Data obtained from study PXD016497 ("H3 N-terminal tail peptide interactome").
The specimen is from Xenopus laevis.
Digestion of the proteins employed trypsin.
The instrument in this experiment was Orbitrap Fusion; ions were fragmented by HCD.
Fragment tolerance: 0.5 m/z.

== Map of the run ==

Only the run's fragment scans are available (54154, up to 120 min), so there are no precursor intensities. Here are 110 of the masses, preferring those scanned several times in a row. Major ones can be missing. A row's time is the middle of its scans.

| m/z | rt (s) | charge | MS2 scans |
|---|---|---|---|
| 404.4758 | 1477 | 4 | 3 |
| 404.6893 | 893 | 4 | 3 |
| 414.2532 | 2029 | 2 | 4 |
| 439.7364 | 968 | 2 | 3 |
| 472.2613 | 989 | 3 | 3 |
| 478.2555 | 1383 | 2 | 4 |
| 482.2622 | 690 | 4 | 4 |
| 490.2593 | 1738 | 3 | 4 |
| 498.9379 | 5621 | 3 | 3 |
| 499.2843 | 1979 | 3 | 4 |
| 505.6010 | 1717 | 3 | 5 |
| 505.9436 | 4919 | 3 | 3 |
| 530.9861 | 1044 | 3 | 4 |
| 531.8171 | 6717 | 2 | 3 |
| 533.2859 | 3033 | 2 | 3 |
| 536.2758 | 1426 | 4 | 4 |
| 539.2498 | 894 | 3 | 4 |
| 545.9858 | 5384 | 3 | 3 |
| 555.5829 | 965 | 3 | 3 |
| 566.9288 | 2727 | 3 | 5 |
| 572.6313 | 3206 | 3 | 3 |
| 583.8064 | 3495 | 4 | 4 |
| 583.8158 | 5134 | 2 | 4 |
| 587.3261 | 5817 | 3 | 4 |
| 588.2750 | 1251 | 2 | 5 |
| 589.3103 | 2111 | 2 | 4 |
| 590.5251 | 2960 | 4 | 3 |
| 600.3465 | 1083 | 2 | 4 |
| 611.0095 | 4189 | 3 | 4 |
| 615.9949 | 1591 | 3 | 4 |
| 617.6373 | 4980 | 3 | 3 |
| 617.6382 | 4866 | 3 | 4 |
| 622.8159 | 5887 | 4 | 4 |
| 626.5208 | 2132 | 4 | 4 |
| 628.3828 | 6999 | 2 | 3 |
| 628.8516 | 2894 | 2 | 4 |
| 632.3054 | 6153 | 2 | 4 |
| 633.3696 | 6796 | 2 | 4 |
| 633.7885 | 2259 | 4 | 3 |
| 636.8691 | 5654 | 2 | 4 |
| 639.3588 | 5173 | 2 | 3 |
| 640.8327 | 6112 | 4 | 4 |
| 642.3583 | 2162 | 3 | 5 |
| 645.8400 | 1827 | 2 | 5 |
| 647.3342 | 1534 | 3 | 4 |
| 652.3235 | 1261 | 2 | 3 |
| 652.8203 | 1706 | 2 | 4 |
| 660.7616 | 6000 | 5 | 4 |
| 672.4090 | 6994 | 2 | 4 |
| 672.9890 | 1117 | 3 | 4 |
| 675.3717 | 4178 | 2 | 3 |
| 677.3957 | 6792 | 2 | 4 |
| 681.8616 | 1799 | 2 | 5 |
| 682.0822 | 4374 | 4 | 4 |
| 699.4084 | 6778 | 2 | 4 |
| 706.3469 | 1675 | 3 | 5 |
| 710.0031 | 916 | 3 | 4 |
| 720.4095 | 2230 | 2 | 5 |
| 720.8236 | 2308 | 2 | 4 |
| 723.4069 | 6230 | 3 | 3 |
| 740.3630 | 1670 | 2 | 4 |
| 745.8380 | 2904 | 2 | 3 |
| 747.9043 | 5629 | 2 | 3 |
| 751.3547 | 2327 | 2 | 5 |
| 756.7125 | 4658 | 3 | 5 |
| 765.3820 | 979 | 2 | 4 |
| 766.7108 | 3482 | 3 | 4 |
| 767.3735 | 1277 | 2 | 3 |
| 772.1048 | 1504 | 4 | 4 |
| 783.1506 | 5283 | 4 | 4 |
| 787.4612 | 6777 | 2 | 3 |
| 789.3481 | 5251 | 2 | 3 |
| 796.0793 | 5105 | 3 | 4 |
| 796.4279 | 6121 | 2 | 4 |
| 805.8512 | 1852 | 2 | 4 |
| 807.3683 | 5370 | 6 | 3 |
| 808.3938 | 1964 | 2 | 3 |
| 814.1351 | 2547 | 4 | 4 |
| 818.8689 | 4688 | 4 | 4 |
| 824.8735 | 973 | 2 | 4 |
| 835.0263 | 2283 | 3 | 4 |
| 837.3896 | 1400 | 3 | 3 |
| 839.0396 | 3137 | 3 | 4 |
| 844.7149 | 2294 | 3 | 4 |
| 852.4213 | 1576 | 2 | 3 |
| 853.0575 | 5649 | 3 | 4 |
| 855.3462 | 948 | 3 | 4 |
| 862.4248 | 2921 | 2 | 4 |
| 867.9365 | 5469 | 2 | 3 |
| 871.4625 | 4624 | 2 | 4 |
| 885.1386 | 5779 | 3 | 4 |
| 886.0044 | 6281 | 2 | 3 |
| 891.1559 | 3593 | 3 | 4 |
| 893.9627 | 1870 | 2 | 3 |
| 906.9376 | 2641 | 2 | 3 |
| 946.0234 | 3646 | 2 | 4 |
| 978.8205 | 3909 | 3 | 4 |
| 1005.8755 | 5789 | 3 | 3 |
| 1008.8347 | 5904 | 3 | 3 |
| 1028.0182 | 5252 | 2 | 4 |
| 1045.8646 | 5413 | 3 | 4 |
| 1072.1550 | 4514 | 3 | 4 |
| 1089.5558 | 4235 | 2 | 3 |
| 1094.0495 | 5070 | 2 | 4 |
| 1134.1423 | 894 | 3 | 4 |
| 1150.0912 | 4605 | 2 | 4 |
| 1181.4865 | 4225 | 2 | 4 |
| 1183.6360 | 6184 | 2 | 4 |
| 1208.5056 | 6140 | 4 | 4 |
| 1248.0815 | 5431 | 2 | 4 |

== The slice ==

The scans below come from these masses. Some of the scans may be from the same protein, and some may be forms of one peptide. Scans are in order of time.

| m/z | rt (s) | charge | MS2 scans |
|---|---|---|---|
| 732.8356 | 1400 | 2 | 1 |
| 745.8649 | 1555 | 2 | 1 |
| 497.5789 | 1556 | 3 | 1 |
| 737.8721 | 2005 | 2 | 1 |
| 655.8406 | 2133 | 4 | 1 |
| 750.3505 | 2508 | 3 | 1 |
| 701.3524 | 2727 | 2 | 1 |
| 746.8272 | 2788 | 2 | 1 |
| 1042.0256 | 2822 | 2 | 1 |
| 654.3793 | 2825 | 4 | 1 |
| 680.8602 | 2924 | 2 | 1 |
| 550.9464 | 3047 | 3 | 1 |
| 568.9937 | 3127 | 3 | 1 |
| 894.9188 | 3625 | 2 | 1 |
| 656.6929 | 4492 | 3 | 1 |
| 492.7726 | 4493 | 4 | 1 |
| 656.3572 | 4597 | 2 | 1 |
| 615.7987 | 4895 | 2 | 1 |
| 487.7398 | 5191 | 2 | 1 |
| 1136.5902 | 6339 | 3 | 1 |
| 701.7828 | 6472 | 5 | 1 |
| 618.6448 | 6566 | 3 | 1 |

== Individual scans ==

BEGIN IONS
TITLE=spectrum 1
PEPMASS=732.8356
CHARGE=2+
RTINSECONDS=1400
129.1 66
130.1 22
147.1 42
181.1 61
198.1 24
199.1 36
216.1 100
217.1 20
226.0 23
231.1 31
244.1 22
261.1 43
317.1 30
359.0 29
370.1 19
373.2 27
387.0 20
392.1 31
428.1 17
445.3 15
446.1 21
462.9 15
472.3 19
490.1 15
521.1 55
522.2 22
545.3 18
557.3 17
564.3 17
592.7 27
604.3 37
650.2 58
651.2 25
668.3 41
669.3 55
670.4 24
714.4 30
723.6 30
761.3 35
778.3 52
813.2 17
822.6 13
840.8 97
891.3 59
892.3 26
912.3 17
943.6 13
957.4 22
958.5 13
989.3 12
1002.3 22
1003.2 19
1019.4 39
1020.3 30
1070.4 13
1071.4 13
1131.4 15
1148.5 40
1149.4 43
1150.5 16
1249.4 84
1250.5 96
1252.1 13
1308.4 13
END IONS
Assigned peaks: 147.1 is y1 +K, 261.1 is y2 +N, 392.1 is y3 +M, 521.1 is y4 +E, 650.2 is y5 +E, 778.3 is y6 +Q, 891.3 is y7 +L, 1019.4 is y8 +Q, 1148.5 is y9 +E, 1249.4 is y10 +T, 216.1 is b2 +SQ, 317.1 is b3 +T, 446.1 is b4 +E, 129.1 is y1-H2O, 244.1 is y2-NH3, 1002.3 is y8-NH3, 1131.4 is y9-NH3, 198.1 is b2-H2O, 199.1 is b2-NH3, 428.1 is b4-H2O, 669.3 is b6-H2O, 723.6 is p-H2O++, 522.2 is y4 M+1, 651.2 is y5 M+1, 670.4 is b6-H2O M+1, 892.3 is y7 M+1, 1020.3 is y8 M+1
Best candidate: SQTEQLQEEMNK (almost certain, 99%)
From: Origin recognition complex subunit 3 (orc3l, Q7ZTR4)

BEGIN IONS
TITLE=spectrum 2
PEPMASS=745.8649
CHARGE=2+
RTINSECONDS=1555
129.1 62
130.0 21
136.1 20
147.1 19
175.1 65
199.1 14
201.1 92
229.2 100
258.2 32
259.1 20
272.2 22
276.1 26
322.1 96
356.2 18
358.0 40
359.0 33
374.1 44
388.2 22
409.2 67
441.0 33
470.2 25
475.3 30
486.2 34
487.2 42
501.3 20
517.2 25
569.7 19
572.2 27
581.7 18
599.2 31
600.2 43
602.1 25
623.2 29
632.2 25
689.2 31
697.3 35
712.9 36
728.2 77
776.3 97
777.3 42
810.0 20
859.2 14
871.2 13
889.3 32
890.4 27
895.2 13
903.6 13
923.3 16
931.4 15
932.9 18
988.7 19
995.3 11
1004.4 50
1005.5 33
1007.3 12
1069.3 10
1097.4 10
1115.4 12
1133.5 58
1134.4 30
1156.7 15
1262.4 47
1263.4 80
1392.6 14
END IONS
Assigned peaks: 147.1 is y1 +K, 276.1 is y2 +E, 517.2 is y4 +LK, 632.2 is y5 +D, 689.2 is y6 +G, 776.3 is y7 +S, 889.3 is y8 +I, 1004.4 is y9 +D, 1133.5 is y10 +E, 1262.4 is y11 +E, 229.2 is b2 +VE, 358.0 is b3 +E, 487.2 is b4 +E, 602.1 is b5 +D, 859.2 is b8 +ISG, 129.1 is y1-H2O, 1115.4 is y10-H2O, 1069.3 is b10-H2O, 201.1 is a2, 777.3 is y7 M+1, 1005.5 is y9 M+1, 1134.4 is y10 M+1
Best candidate: VEEEDISGDLKEK (almost certain, 99%)
From: Nucleosome assembly protein 1-like 1-A (nap1l1-a, Q4U0Y4)

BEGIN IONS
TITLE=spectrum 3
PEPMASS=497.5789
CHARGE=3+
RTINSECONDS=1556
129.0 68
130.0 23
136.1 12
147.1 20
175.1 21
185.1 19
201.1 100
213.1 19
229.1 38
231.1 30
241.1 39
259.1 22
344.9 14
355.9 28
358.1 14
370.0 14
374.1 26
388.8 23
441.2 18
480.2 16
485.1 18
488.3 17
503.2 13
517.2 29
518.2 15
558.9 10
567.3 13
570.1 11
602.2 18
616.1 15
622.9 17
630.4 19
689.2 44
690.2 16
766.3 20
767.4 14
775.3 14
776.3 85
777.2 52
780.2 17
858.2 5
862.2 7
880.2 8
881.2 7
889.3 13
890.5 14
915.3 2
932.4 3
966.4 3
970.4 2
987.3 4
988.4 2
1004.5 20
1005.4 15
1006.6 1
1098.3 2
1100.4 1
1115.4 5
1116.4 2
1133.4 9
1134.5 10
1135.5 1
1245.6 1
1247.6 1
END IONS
Same neutral mass as scan 2, at another charge and at about the same time. Recurring here: scan 2's b5, y1, y4, y6, y7, y8, y9 and y10.
Assigned peaks: 147.1 is y1 +K, 517.2 is y4 +LKE, 689.2 is y6 +GD, 776.3 is y7 +S, 388.8 is y7++, 889.3 is y8 +I, 1004.5 is y9 +D, 503.2 is y9++, 1133.4 is y10 +E, 567.3 is y10++, 229.1 is b2 +VE, 602.2 is b5 +EED, 129.0 is y1-H2O, 987.3 is y9-NH3, 1115.4 is y10-H2O, 622.9 is y11-H2O++, 201.1 is a2, 259.1 is y2-NH3 or y4++, 358.1 is b3 or b6++, 690.2 is y6 M+1, 777.2 is y7 M+1, 988.4 is y9-NH3 M+1, 1005.4 is y9 M+1, 1116.4 is y10-H2O M+1
Best candidate: VEEEDISGDLKEK (almost certain, 99%)
From: Nucleosome assembly protein 1-like 1-A (nap1l1-a, Q4U0Y4)

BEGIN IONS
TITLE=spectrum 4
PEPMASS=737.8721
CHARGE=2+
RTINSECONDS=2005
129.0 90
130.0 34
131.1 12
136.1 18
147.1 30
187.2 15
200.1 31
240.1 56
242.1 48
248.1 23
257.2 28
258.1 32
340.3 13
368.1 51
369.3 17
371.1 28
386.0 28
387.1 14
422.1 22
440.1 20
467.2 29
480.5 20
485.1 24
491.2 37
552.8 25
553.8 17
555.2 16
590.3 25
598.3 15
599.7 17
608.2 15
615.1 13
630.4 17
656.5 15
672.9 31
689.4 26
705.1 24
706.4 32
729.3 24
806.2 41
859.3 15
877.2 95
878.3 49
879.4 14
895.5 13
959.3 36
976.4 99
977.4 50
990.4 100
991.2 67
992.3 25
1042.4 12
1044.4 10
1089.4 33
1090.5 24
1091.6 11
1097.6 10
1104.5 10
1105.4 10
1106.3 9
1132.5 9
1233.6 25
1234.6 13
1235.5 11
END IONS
Assigned peaks: 147.1 is y1 +K, 248.1 is y2 +T, 491.2 is y4 +NE, 590.3 is y5 +V, 705.1 is y6 +D, 806.2 is y7 +T, 877.2 is y8 +A, 990.4 is y9 +I, 1089.4 is y10 +V, 187.2 is b2 +EG, 258.1 is b3 +A, 386.0 is b4 +Q, 485.1 is b5 +V, 598.3 is b6 +I, 129.0 is y1-H2O, 859.3 is y8-H2O, 240.1 is b3-H2O, 368.1 is b4-H2O, 467.2 is b5-H2O, 369.3 is b4-H2O M+1, 878.3 is y8 M+1, 991.2 is y9 M+1, 1090.5 is y10 M+1
Best candidate: EGAQVIATDVNETK (almost certain, 99%)
From: Dehydrogenase/reductase SDR family member 6 (XELAEV_18005716mg, A0A974I2W6)

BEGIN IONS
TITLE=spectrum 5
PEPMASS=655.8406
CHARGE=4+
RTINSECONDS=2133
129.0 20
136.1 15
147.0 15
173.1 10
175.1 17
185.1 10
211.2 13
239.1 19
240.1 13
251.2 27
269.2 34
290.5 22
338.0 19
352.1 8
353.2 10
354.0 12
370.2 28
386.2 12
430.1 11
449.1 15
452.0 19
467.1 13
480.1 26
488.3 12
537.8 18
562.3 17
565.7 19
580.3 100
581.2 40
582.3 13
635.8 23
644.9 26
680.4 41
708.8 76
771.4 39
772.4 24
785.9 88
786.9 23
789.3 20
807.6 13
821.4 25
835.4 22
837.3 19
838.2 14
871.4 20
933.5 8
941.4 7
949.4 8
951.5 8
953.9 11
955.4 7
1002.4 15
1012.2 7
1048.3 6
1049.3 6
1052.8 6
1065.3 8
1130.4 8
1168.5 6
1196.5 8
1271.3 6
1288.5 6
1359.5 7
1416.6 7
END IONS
Assigned peaks: 269.2 is y2 +HI, 370.2 is y3 +T, 580.3 is y5 +PL, 837.3 is y8 +GTV, 951.5 is y9 +N, 251.2 is b2 +LH, 338.0 is b3 +S, 1002.4 is b8, 1130.4 is b9 +Q, 565.7 is b9++, 1288.5 is b11 +SA, 644.9 is b11++, 1359.5 is b12 +A, 680.4 is b12++, 1416.6 is b13 +G, 708.8 is b13++, 785.9 is b15++ +PG, 835.4 is b16++ +V, 562.3 is y5-H2O, 933.5 is y9-H2O, 821.4 is b7-H2O, 1012.2 is b20-H2O++, 352.1 is y3-H2O or b6++, 136.1 is imm(Y), 581.2 is y5 M+1
Best candidate: LHSVHQHYQSAAGPGVNGTVPLTHI (almost certain, 99%)
From: Transcription factor Sox-3-A (sox3-a, P55863)

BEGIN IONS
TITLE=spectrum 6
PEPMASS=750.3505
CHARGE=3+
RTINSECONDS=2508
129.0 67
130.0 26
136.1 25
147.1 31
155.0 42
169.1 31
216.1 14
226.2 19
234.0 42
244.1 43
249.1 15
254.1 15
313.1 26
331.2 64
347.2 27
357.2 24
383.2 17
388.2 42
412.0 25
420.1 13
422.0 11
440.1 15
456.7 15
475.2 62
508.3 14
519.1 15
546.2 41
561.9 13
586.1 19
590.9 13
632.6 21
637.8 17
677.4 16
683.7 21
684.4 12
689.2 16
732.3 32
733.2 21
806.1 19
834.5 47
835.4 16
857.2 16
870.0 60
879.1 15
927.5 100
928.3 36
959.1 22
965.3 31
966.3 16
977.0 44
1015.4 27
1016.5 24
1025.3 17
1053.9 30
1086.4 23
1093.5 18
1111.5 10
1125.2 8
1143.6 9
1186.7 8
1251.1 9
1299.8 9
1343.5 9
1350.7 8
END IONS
Assigned peaks: 147.1 is y1 +K, 234.0 is y2 +S, 347.2 is y3 +I, 965.3 is y8, 1093.5 is y9 +K, 806.1 is y13++, 834.5 is y14++ +G, 870.0 is y15++ +A, 927.5 is y16++ +D, 977.0 is y17++ +V, 1025.3 is y18++ +P, 1053.9 is y19++ +G, 129.0 is y1-H2O, 216.1 is y2-H2O, 136.1 is imm(Y), 966.3 is y8 M+1
Best candidate: AAGPVDAGPEYQKEMNEDISK (almost certain, 99%)
From: ATP synthase-coupling factor 6, mitochondrial (atp5pf.L, Q6PG55)

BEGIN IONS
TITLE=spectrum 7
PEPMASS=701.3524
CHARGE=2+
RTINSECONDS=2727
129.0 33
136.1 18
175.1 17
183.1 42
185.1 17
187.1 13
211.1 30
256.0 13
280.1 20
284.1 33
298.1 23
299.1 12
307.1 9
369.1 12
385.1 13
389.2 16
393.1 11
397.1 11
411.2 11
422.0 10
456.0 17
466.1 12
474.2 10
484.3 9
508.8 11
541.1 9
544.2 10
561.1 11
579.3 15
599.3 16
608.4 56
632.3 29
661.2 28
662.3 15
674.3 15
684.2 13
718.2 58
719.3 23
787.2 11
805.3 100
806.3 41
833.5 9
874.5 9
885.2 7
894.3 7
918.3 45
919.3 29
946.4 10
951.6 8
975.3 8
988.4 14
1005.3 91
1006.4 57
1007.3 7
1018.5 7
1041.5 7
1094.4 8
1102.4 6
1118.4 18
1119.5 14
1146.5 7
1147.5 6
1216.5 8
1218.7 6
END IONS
Assigned peaks: 175.1 is y1 +R, 661.2 is y6, 718.2 is y7 +G, 805.3 is y8 +S, 918.3 is y9 +L, 1005.3 is y10 +S, 1118.4 is y11 +L, 608.4 is y12++ +P, 187.1 is b2 +DA, 284.1 is b3 +P, 397.1 is b4 +L, 684.2 is b7 +SLS, 787.2 is y8-H2O, 466.1 is b5-H2O, 256.0 is a3, 369.1 is a4, 456.0 is a5, 662.3 is y6 M+1, 719.3 is y7 M+1, 806.3 is y8 M+1, 919.3 is y9 M+1, 1006.4 is y10 M+1, 1119.5 is y11 M+1
Best candidate: DAPLSLSGPSSTNR (almost certain, 99%)
From: Exosome complex component RRP40 (exosc3.L, Q58E93)

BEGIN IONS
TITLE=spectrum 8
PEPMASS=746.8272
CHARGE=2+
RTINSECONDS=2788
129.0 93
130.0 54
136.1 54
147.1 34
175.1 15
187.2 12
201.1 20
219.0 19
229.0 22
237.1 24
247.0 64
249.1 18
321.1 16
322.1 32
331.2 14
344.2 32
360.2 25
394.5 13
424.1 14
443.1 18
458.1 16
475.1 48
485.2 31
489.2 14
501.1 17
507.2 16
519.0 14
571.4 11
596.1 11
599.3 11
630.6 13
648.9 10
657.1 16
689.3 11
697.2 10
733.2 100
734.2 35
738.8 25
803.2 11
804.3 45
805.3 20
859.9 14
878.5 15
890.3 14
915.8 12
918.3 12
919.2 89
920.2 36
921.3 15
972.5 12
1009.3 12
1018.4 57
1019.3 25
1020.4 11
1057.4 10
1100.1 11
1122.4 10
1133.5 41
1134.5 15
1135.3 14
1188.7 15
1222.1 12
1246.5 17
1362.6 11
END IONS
Assigned peaks: 147.1 is y1 +K, 321.1 is y3 +SS, 507.2 is y5 +GE, 733.2 is y7 +PE, 804.3 is y8 +A, 919.2 is y9 +D, 1018.4 is y10 +V, 1133.5 is y11 +D, 1246.5 is y12 +L, 247.0 is b2 +MD, 360.2 is b3 +L, 475.1 is b4 +D, 689.3 is b6 +VD, 129.0 is y1-H2O, 489.2 is y5-H2O, 229.0 is b2-H2O, 219.0 is a2, 734.2 is y7 M+1, 805.3 is y8 M+1, 920.2 is y9 M+1, 1019.3 is y10 M+1, 1134.5 is y11 M+1
Best candidate: MDLDVDAPEGESSK (almost certain, 99%)
From: Protein LLP homolog (llph, Q7ZY35)

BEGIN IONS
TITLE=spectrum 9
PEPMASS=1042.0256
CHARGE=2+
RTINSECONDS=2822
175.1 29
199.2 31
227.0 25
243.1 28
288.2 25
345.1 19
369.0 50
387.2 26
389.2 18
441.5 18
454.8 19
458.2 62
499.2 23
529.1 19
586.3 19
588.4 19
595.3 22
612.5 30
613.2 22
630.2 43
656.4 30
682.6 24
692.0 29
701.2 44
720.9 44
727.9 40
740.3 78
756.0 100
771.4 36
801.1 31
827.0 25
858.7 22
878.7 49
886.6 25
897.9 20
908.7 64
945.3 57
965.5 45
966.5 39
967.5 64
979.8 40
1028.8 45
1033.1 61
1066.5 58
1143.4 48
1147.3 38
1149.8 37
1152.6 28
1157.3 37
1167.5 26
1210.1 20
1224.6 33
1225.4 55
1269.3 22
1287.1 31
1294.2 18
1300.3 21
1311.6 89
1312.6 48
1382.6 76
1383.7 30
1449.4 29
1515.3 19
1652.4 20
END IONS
Assigned peaks: 175.1 is y1 +R, 288.2 is y2 +I, 586.3 is y5 +KGL, 740.3 is y7 +PG, 908.7 is y9 +PA, 965.5 is y10 +G, 1066.5 is y11 +T, 1167.5 is y12 +T, 1224.6 is y13 +G, 1311.6 is y14 +S, 656.4 is y14++, 1382.6 is y15 +A, 692.0 is y15++, 756.0 is y17++ +GA, 243.1 is b2 +(+42.01)-AE, 387.2 is b4 +SG, 630.2 is b7 +ADG, 701.2 is b8 +A, 369.0 is b4-H2O, 1157.3 is b14-H2O, 458.2 is y4 or b5, 613.2 is y13++ or b7-NH3, 1033.1 is p-H2O++, 1312.6 is y14 M+1, 1383.7 is y15 M+1
Best candidate: (+42.01)-AESGADGAASGTTGPAPGKGLIR (almost certain, 99%)
From: Ubiquilin-4 (XDRP1, Q6GN89)

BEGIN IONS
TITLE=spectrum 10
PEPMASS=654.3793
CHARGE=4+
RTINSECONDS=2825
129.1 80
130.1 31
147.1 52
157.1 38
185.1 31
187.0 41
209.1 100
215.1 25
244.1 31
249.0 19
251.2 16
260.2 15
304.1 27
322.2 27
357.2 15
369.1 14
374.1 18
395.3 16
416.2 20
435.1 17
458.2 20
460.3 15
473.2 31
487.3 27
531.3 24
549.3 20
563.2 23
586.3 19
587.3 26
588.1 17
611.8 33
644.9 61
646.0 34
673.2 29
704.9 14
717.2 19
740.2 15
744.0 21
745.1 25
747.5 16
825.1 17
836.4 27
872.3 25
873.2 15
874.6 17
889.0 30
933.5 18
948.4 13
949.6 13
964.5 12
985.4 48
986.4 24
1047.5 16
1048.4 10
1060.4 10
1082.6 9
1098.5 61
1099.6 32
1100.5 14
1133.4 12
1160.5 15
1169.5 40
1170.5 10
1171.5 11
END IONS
Assigned peaks: no ion series assigned
Best candidate: no reliable match

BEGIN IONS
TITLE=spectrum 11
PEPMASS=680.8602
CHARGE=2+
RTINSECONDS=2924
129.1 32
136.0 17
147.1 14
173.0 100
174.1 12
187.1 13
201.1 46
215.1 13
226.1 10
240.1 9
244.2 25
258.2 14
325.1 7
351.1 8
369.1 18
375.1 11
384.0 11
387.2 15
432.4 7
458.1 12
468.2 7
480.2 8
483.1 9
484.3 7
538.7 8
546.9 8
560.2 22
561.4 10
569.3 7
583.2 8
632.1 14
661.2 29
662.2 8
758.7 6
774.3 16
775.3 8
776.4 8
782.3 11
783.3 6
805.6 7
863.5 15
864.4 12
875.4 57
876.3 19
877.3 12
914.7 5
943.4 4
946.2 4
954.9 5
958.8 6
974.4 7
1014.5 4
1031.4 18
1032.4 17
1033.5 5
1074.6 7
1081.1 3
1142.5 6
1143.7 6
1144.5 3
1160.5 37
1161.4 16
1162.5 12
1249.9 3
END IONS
Assigned peaks: 147.1 is y1 +K, 244.2 is y2 +P, 375.1 is y3 +M, 560.2 is y5 +GQ, 661.2 is y6 +T, 774.3 is y7 +L, 875.4 is y8 +T, 974.4 is y9 +V, 1031.4 is y10 +G, 1160.5 is y11 +E, 201.1 is b2 +TV, 387.2 is b4 +EG, 129.1 is y1-H2O, 226.1 is y2-H2O, 1014.5 is y10-NH3, 1142.5 is y11-H2O, 369.1 is b4-H2O, 468.2 is b5-H2O, 569.3 is b6-H2O, 173.0 is a2, 561.4 is y5 M+1, 662.2 is y6 M+1, 775.3 is y7 M+1, 876.3 is y8 M+1, 1143.7 is y11-H2O M+1, 1161.4 is y11 M+1
Best candidate: TVEGVTLTGQMPK (almost certain, 99%)
From: Adaptor related protein complex 3 subunit mu 2 S homeolog (ap3m2.S, Q5PPX3)

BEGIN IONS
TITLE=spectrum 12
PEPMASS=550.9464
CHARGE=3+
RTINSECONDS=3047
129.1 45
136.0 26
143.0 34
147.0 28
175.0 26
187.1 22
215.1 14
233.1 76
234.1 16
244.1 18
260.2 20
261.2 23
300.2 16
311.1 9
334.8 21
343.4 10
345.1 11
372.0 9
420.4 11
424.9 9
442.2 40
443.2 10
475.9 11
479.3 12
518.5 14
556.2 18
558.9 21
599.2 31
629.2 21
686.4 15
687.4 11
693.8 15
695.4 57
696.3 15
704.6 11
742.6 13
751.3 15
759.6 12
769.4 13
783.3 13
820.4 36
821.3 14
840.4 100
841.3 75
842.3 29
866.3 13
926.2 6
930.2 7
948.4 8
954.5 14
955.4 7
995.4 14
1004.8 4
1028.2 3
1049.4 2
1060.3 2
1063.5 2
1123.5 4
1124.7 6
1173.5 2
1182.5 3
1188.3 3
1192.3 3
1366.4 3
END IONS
Assigned peaks: 175.0 is y1 +R, 345.1 is y3 +AV, 442.2 is y4 +P, 556.2 is y5 +N, 866.3 is y7 +YF, 995.4 is y8 +E, 1123.5 is y9 +K, 704.6 is y12++ +ANV, 244.1 is b3 +DGA, 215.1 is b5++ +AN, 948.4 is b9, 695.4 is y12-H2O++, 930.2 is b9-H2O, 136.0 is imm(Y), 443.2 is y4 M+1
Best candidate: DGAANVKEYFNPAVR (almost certain, 98%)
From: Ribonuclease H2 subunit C (rnaseh2c.L, A0A1L8GJX5)

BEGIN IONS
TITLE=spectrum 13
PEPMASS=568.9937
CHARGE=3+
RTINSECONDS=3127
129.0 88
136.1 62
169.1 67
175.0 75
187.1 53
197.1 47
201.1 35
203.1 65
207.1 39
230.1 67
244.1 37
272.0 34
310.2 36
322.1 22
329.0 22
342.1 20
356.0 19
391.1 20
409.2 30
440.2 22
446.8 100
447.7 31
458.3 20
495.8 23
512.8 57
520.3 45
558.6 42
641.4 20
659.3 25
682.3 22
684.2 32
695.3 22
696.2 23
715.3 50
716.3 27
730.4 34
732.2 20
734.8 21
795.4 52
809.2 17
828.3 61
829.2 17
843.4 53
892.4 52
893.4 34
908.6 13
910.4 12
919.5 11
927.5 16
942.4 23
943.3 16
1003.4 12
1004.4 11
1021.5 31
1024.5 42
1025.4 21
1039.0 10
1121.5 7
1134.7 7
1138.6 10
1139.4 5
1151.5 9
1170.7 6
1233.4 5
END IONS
Assigned peaks: 175.0 is y1 +R, 244.1 is y4++ +AIK, 795.4 is y7 +PNP, 892.4 is y8 +P, 446.8 is y8++, 1021.5 is y9 +E, 1134.7 is y10 +I, 230.1 is b2 +TQ, 329.0 is b3 +V, 458.3 is b4 +E, 684.2 is b6 +LI, 910.4 is b8 +EP, 1121.5 is b10 +PN, 440.2 is b4-H2O, 893.4 is y8 M+1
Best candidate: TQVELIEPPNPAIKR (almost certain, 99%)
From: Glycogen [starch] synthase (gys1.L, A0A1L8FNJ7)

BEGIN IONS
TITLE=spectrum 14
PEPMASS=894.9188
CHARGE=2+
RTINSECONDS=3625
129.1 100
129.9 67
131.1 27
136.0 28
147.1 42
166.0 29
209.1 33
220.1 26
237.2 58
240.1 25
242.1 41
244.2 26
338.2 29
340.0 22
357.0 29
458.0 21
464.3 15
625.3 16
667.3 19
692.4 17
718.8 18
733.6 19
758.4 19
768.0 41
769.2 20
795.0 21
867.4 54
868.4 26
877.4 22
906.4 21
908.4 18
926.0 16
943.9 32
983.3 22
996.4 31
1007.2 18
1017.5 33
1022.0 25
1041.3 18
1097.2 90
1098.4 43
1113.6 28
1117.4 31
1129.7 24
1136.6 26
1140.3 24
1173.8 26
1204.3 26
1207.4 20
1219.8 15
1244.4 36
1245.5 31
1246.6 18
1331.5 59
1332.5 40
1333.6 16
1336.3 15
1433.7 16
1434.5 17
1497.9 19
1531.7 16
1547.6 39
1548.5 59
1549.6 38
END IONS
Assigned peaks: 338.2 is y2 +YR, 667.3 is y5 +AEE, 768.0 is y6 +T, 867.4 is y7 +V, 996.4 is y8 +E, 1097.2 is y9 +T, 1244.4 is y10 +F, 1331.5 is y11 +S, 1547.6 is y13 +DT, 242.1 is b2 +LQ, 357.0 is b3 +D, 458.0 is b4 +T, 692.4 is b6 +SF, 340.0 is b3-NH3, 1433.7 is b13-H2O, 1434.5 is b13-NH3, 136.0 is imm(Y), 868.4 is y7 M+1, 1098.4 is y9 M+1, 1245.5 is y10 M+1, 1332.5 is y11 M+1
Best candidate: LQDTSFTEVTAEEYR (almost certain, 99%)
From: Mitochondrial nucleoid factor 1 (uqcc2.L, Q8AVU5)

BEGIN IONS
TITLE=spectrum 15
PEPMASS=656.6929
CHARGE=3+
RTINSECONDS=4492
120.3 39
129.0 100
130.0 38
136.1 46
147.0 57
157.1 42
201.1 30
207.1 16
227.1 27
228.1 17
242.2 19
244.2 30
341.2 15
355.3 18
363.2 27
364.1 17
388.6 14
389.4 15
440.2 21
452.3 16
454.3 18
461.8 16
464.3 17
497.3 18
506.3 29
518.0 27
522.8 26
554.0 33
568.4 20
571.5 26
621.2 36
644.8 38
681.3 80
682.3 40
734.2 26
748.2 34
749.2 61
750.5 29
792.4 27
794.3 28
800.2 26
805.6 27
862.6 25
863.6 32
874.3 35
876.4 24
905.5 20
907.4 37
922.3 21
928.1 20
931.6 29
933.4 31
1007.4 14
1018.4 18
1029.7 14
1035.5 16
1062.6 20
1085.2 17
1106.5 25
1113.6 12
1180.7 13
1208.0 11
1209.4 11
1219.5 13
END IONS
Assigned peaks: 506.3 is y4, 621.2 is y5 +D, 749.2 is y6 +K, 933.4 is y8 +AL, 644.8 is y11++ +PEQ, 750.5 is y13++ +PD, 928.1 is y16++ +QAR, 242.2 is b2 +IQ, 681.3 is b6, 907.4 is b8 +PE, 454.3 is b8++, 1035.5 is b9 +Q, 518.0 is b9++, 1106.5 is b10 +A, 554.0 is b10++, 1219.5 is b11 +L, 805.6 is b14++ +KDF, 452.3 is b4-NH3, 1018.4 is b9-NH3, 157.1 is y1-H2O or b3++, 341.2 is y3-H2O or b6++, 682.3 is b6 M+1
Best candidate: IQARPDPEQALKDFLAR (almost certain, 99%)
From: Dehydrogenase/reductase SDR family member 6 (XELAEV_18005716mg, A0A974I2W6)

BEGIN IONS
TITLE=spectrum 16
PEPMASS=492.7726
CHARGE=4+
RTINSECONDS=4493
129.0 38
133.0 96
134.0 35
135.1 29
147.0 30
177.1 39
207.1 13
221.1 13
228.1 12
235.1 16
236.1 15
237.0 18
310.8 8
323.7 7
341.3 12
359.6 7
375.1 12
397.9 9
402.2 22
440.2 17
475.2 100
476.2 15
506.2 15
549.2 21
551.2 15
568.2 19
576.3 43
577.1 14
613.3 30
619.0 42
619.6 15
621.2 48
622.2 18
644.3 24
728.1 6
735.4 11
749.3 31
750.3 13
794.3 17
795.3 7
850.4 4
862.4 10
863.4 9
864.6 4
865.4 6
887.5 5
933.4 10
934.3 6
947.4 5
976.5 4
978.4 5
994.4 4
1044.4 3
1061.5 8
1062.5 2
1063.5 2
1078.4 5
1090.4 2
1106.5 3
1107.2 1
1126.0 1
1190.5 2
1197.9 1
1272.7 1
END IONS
The same neutral mass as scan 15, at another charge and at about the same time. Recurring here: that scan's b10, y4, y5, y6, y8 and y11++.
Assigned peaks: 506.2 is y4, 621.2 is y5 +D, 749.3 is y6 +K, 375.1 is y6++, 862.4 is y7 +L, 933.4 is y8 +A, 1061.5 is y9 +Q, 1190.5 is y10 +E, 397.9 is y10+++, 644.3 is y11++ +P, 576.3 is y15+++, 619.0 is y16+++ +Q, 235.1 is b4++, 1106.5 is b10, 228.1 is y2-H2O, 549.2 is b5-NH3, 341.3 is b6++ or y3-H2O, 622.2 is y5 M+1, 934.3 is y8 M+1, 1062.5 is y9 M+1
Best candidate: IQARPDPEQALKDFLAR (almost certain, 99%)
From: Dehydrogenase/reductase SDR family member 6 (XELAEV_18005716mg, A0A974I2W6)

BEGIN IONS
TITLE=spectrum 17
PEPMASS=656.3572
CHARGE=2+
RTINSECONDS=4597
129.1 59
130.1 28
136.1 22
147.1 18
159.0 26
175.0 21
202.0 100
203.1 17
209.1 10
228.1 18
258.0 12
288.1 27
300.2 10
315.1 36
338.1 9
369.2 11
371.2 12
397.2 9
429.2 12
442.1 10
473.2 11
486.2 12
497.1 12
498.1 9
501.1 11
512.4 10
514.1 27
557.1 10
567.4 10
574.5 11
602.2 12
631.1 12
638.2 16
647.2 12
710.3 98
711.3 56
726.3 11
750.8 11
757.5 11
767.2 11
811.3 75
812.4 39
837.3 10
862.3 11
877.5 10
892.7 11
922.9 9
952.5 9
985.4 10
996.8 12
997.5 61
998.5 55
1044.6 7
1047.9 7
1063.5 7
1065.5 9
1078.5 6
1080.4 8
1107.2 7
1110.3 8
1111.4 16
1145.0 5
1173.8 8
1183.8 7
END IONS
Assigned peaks: 175.0 is y1 +R, 288.1 is y2 +L, 514.1 is y4 +PE, 710.3 is y6 +PV, 811.3 is y7 +T, 997.5 is y8 +W, 202.0 is b2 +SN, 315.1 is b3 +I, 501.1 is b4 +W, 602.2 is b5 +T, 497.1 is y4-NH3, 877.5 is b8-H2O, 473.2 is a4, 647.2 is p-H2O++, 159.0 is imm(W), 711.3 is y6 M+1, 812.4 is y7 M+1
Best candidate: SNIWTPVPELR (almost certain, 99%)
From: Influenza virus NS1A-binding protein homolog (ivns1abp, Q6DFU2)

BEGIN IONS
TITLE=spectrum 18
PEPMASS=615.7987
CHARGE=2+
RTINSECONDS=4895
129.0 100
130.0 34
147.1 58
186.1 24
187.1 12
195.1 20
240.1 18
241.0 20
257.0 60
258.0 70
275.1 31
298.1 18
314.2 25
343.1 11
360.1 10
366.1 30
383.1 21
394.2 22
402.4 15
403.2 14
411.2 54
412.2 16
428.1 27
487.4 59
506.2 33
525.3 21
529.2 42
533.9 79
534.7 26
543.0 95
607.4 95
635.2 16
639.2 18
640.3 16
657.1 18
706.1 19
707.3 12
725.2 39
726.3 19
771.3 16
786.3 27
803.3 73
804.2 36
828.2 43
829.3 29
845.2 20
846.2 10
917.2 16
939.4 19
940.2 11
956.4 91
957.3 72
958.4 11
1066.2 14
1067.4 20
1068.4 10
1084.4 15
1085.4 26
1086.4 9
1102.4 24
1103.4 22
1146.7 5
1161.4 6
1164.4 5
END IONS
Assigned peaks: 147.1 is y1 +Q, 275.1 is y2 +Q, 506.2 is y4 +CK, 635.2 is y5 +E, 706.1 is y6 +A, 803.3 is y7 +P, 402.4 is y7++, 917.2 is y8 +N, 1102.4 is y10 +GQ, 186.1 is b2 +KG, 314.2 is b3 +Q, 428.1 is b4 +N, 525.3 is b5 +P, 725.2 is b7 +AE, 828.2 is b8 +C, 956.4 is b9 +K, 1084.4 is b10 +Q, 129.0 is y1-H2O, 257.0 is y2-H2O, 258.0 is y2-NH3, 786.3 is y7-NH3, 411.2 is b4-NH3, 939.4 is b9-NH3, 1067.4 is b10-NH3, 412.2 is b4-NH3 M+1, 726.3 is b7 M+1, 804.2 is y7 M+1, 829.3 is b8 M+1, 1068.4 is b10-NH3 M+1
Best candidate: KGQNPAECKQQ (almost certain, 99%)
From: Nucleosome assembly protein 1-like 1-A (nap1l1-a, Q4U0Y4)

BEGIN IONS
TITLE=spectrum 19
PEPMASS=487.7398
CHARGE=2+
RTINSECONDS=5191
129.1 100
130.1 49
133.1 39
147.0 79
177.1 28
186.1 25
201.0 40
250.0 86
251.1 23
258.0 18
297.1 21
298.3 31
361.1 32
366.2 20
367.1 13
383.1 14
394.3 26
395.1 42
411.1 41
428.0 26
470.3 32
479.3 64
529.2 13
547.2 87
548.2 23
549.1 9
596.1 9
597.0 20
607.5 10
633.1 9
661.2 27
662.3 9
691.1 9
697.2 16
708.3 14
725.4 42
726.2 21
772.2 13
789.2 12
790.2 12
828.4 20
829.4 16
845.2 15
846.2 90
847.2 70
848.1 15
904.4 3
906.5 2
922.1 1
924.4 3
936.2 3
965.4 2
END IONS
Relative to scan 18, the neutral mass is about 256.12 Da lighter. The peaks in common include that scan's b2, b4 and b7. Moved by the same mass: scan 18's y4 to 250.0 (y2 here), y7 to 547.2 (y5 here), y8 to 661.2 (y6 here), y10 to 846.2 (y8 here).
Assigned peaks: 147.0 is y1 +K, 250.0 is y2 +C, 547.2 is y5 +PAE, 661.2 is y6 +N, 789.2 is y7 +Q, 395.1 is y7++, 846.2 is y8 +G, 186.1 is b2 +KG, 428.0 is b4 +QN, 596.1 is b6 +PA, 725.4 is b7 +E, 129.1 is y1-H2O, 529.2 is y5-H2O, 772.2 is y7-NH3, 297.1 is b3-NH3, 708.3 is b7-NH3, 548.2 is y5 M+1, 662.3 is y6 M+1, 726.2 is b7 M+1
Best candidate: KGQNPAECK (almost certain, 99%)
From: Nucleosome assembly protein 1-like 1-A (nap1l1-a, Q4U0Y4)

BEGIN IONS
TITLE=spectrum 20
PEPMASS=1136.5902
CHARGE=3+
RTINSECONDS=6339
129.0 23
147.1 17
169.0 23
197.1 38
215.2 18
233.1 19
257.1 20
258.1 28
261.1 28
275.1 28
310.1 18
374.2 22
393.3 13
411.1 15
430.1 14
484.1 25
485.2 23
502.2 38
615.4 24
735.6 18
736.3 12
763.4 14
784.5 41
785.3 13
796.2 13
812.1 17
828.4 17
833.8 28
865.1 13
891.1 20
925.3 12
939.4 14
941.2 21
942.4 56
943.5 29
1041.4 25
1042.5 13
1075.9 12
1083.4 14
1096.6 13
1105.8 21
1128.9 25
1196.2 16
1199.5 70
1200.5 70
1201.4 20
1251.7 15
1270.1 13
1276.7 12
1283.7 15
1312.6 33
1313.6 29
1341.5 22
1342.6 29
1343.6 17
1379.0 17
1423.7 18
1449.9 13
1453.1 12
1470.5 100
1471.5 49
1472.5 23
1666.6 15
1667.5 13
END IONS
Assigned peaks: 147.1 is y1 +K, 275.1 is y2 +Q, 374.2 is y3 +V, 502.2 is y4 +Q, 615.4 is y5 +I, 828.4 is y7 +NV, 942.4 is y8 +N, 1041.4 is y9 +V, 1312.6 is y12 +LGT, 261.1 is b2 +FL, 1341.5 is b12, 1470.5 is b13 +E, 784.5 is b14++ +P, 1666.6 is b15 +V, 833.8 is b15++, 941.2 is b17++ +IT, 129.0 is y1-H2O, 257.1 is y2-H2O, 258.1 is y2-NH3, 484.1 is y4-H2O, 1423.7 is y13-NH3, 233.1 is a2, 1199.5 is b10 or y11, 943.5 is y8 M+1, 1042.5 is y9 M+1, 1313.6 is y12 M+1, 1471.5 is b13 M+1, 1667.5 is b15 M+1
Best candidate: FLVDGQWTHDAAEPVITSQLGTVNNVIQVQK (almost certain, 99%)
From: 5'-AMP-activated protein kinase subunit beta-1 (XELAEV_18010445mg, A0A974DU68)

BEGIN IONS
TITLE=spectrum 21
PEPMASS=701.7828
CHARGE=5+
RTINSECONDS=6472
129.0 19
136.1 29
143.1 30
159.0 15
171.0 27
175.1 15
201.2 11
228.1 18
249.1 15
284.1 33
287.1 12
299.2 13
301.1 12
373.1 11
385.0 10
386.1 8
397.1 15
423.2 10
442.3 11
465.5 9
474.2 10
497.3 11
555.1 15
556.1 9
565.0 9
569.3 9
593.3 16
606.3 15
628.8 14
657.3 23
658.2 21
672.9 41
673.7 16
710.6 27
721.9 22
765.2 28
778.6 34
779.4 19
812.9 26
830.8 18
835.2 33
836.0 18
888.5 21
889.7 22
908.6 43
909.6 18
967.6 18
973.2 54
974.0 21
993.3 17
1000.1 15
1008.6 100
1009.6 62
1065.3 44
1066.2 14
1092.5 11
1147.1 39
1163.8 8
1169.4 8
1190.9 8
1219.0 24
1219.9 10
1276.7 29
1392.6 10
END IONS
Assigned peaks: 175.1 is y1 +R, 565.0 is y9++, 593.3 is y10++ +G, 721.9 is y12++ +EK, 778.6 is y13++ +L, 835.2 is y14++ +L, 908.6 is y15++ +F, 973.2 is y16++ +E, 1008.6 is y17++ +A, 672.9 is y17+++, 1065.3 is y18++ +L, 710.6 is y18+++, 1147.1 is y19++ +Y, 1219.0 is y21++ +GS, 812.9 is y21+++, 171.0 is b2 +VA, 284.1 is b3 +L, 397.1 is b4 +I, 143.1 is a2, 136.1 is imm(Y)
Best candidate: VALITGITGQDGSYLAEFLLEKGYEVHGIVRR (almost certain, 99%)
From: GDP-mannose 4,6 dehydratase (gmds.L, Q8AVI1)

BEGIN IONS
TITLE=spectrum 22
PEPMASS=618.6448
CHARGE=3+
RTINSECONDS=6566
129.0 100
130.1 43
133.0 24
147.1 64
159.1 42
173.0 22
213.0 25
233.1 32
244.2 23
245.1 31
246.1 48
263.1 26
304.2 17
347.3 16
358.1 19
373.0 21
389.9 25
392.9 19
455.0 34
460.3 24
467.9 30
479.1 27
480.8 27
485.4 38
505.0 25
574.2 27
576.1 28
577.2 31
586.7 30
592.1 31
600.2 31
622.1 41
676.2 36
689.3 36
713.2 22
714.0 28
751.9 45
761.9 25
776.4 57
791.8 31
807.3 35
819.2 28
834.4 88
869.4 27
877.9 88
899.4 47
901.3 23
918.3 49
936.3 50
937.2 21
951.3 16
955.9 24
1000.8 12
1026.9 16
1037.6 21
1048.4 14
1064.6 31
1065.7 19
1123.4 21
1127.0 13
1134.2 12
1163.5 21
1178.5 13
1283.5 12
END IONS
Assigned peaks: 147.1 is y1 +K, 246.1 is y2 +V, 577.2 is y5 +ESD, 676.2 is y6 +V, 807.3 is y7 +M, 936.3 is y8 +E, 1064.6 is y9 +K, 1163.5 is y10 +V, 834.4 is y14++, 877.9 is y15++ +S, 918.3 is b8, 1178.5 is b10 +EM, 129.0 is y1-H2O, 159.1 is a2, 869.4 is y15-NH3++ or y15-H2O++, 937.2 is y8 M+1, 1065.7 is y9 M+1
Best candidate: VSFDELVKEMVESDVK (almost certain, 99%)
From: GDP-mannose 4,6 dehydratase (gmds.L, Q8AVI1)

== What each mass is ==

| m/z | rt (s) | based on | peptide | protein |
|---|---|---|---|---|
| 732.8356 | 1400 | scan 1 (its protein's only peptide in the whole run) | SQTEQLQEEMNK | orc3l (rests on one peptide) |
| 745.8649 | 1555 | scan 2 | VEEEDISGDLKEK | nap1l1-a |
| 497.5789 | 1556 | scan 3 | VEEEDISGDLKEK | nap1l1-a |
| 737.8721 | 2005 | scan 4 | EGAQVIATDVNETK | Dehydrogenase/reductase SDR family member 6 (A0A974I2W6) |
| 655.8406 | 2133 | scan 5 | LHSVHQHYQSAAGPGVNGTVPLTHI | sox3-a |
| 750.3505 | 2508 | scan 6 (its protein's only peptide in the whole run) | AAGPVDAGPEYQKEMNEDISK | atp5pf.L (rests on one peptide) |
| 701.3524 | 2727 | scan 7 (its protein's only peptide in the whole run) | DAPLSLSGPSSTNR | exosc3.L (rests on one peptide) |
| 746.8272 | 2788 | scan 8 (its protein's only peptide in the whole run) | MDLDVDAPEGESSK | llph (rests on one peptide) |
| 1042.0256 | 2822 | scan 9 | (+42.01)-AESGADGAASGTTGPAPGKGLIR | XDRP1 |
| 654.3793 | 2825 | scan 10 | unassigned | - |
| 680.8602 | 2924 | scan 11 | TVEGVTLTGQMPK | ap3m2.S |
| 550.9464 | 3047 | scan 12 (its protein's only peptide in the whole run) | DGAANVKEYFNPAVR | rnaseh2c.L (rests on one peptide) |
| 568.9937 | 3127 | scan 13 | TQVELIEPPNPAIKR | gys1.L |
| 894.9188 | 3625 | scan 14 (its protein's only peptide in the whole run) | LQDTSFTEVTAEEYR | uqcc2.L (rests on one peptide) |
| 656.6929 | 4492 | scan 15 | IQARPDPEQALKDFLAR | Dehydrogenase/reductase SDR family member 6 (A0A974I2W6) |
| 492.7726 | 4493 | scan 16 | IQARPDPEQALKDFLAR | Dehydrogenase/reductase SDR family member 6 (A0A974I2W6) |
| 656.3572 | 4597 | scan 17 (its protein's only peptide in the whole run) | SNIWTPVPELR | ivns1abp (rests on one peptide) |
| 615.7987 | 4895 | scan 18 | KGQNPAECKQQ | nap1l1-a |
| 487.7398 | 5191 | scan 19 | KGQNPAECK | nap1l1-a |
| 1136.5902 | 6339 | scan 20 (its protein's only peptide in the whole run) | FLVDGQWTHDAAEPVITSQLGTVNNVIQVQK | 5'-AMP-activated protein kinase subunit beta-1 (A0A974DU68) (rests on one peptide) |
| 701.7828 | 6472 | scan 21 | VALITGITGQDGSYLAEFLLEKGYEVHGIVRR | gmds.L |
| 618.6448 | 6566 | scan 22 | VSFDELVKEMVESDVK | gmds.L |

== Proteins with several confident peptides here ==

- Scans 2, 3, 18 and 19: 3 peptides of Nucleosome assembly protein 1-like 1-A (nap1l1-a, Q4U0Y4). These scans cover residues 137-149 and 382-392 of its 392 residues.
- Scans 4, 15 and 16: 2 peptides of Dehydrogenase/reductase SDR family member 6 (XELAEV_18005716mg, A0A974I2W6). These scans cover residues 62-75 and 222-238 of its 278 residues.
- Scans 21 and 22: 2 peptides of GDP-mannose 4,6 dehydratase (gmds.L, Q8AVI1). These scans cover residues 22-53 and 346-361 of its 369 residues.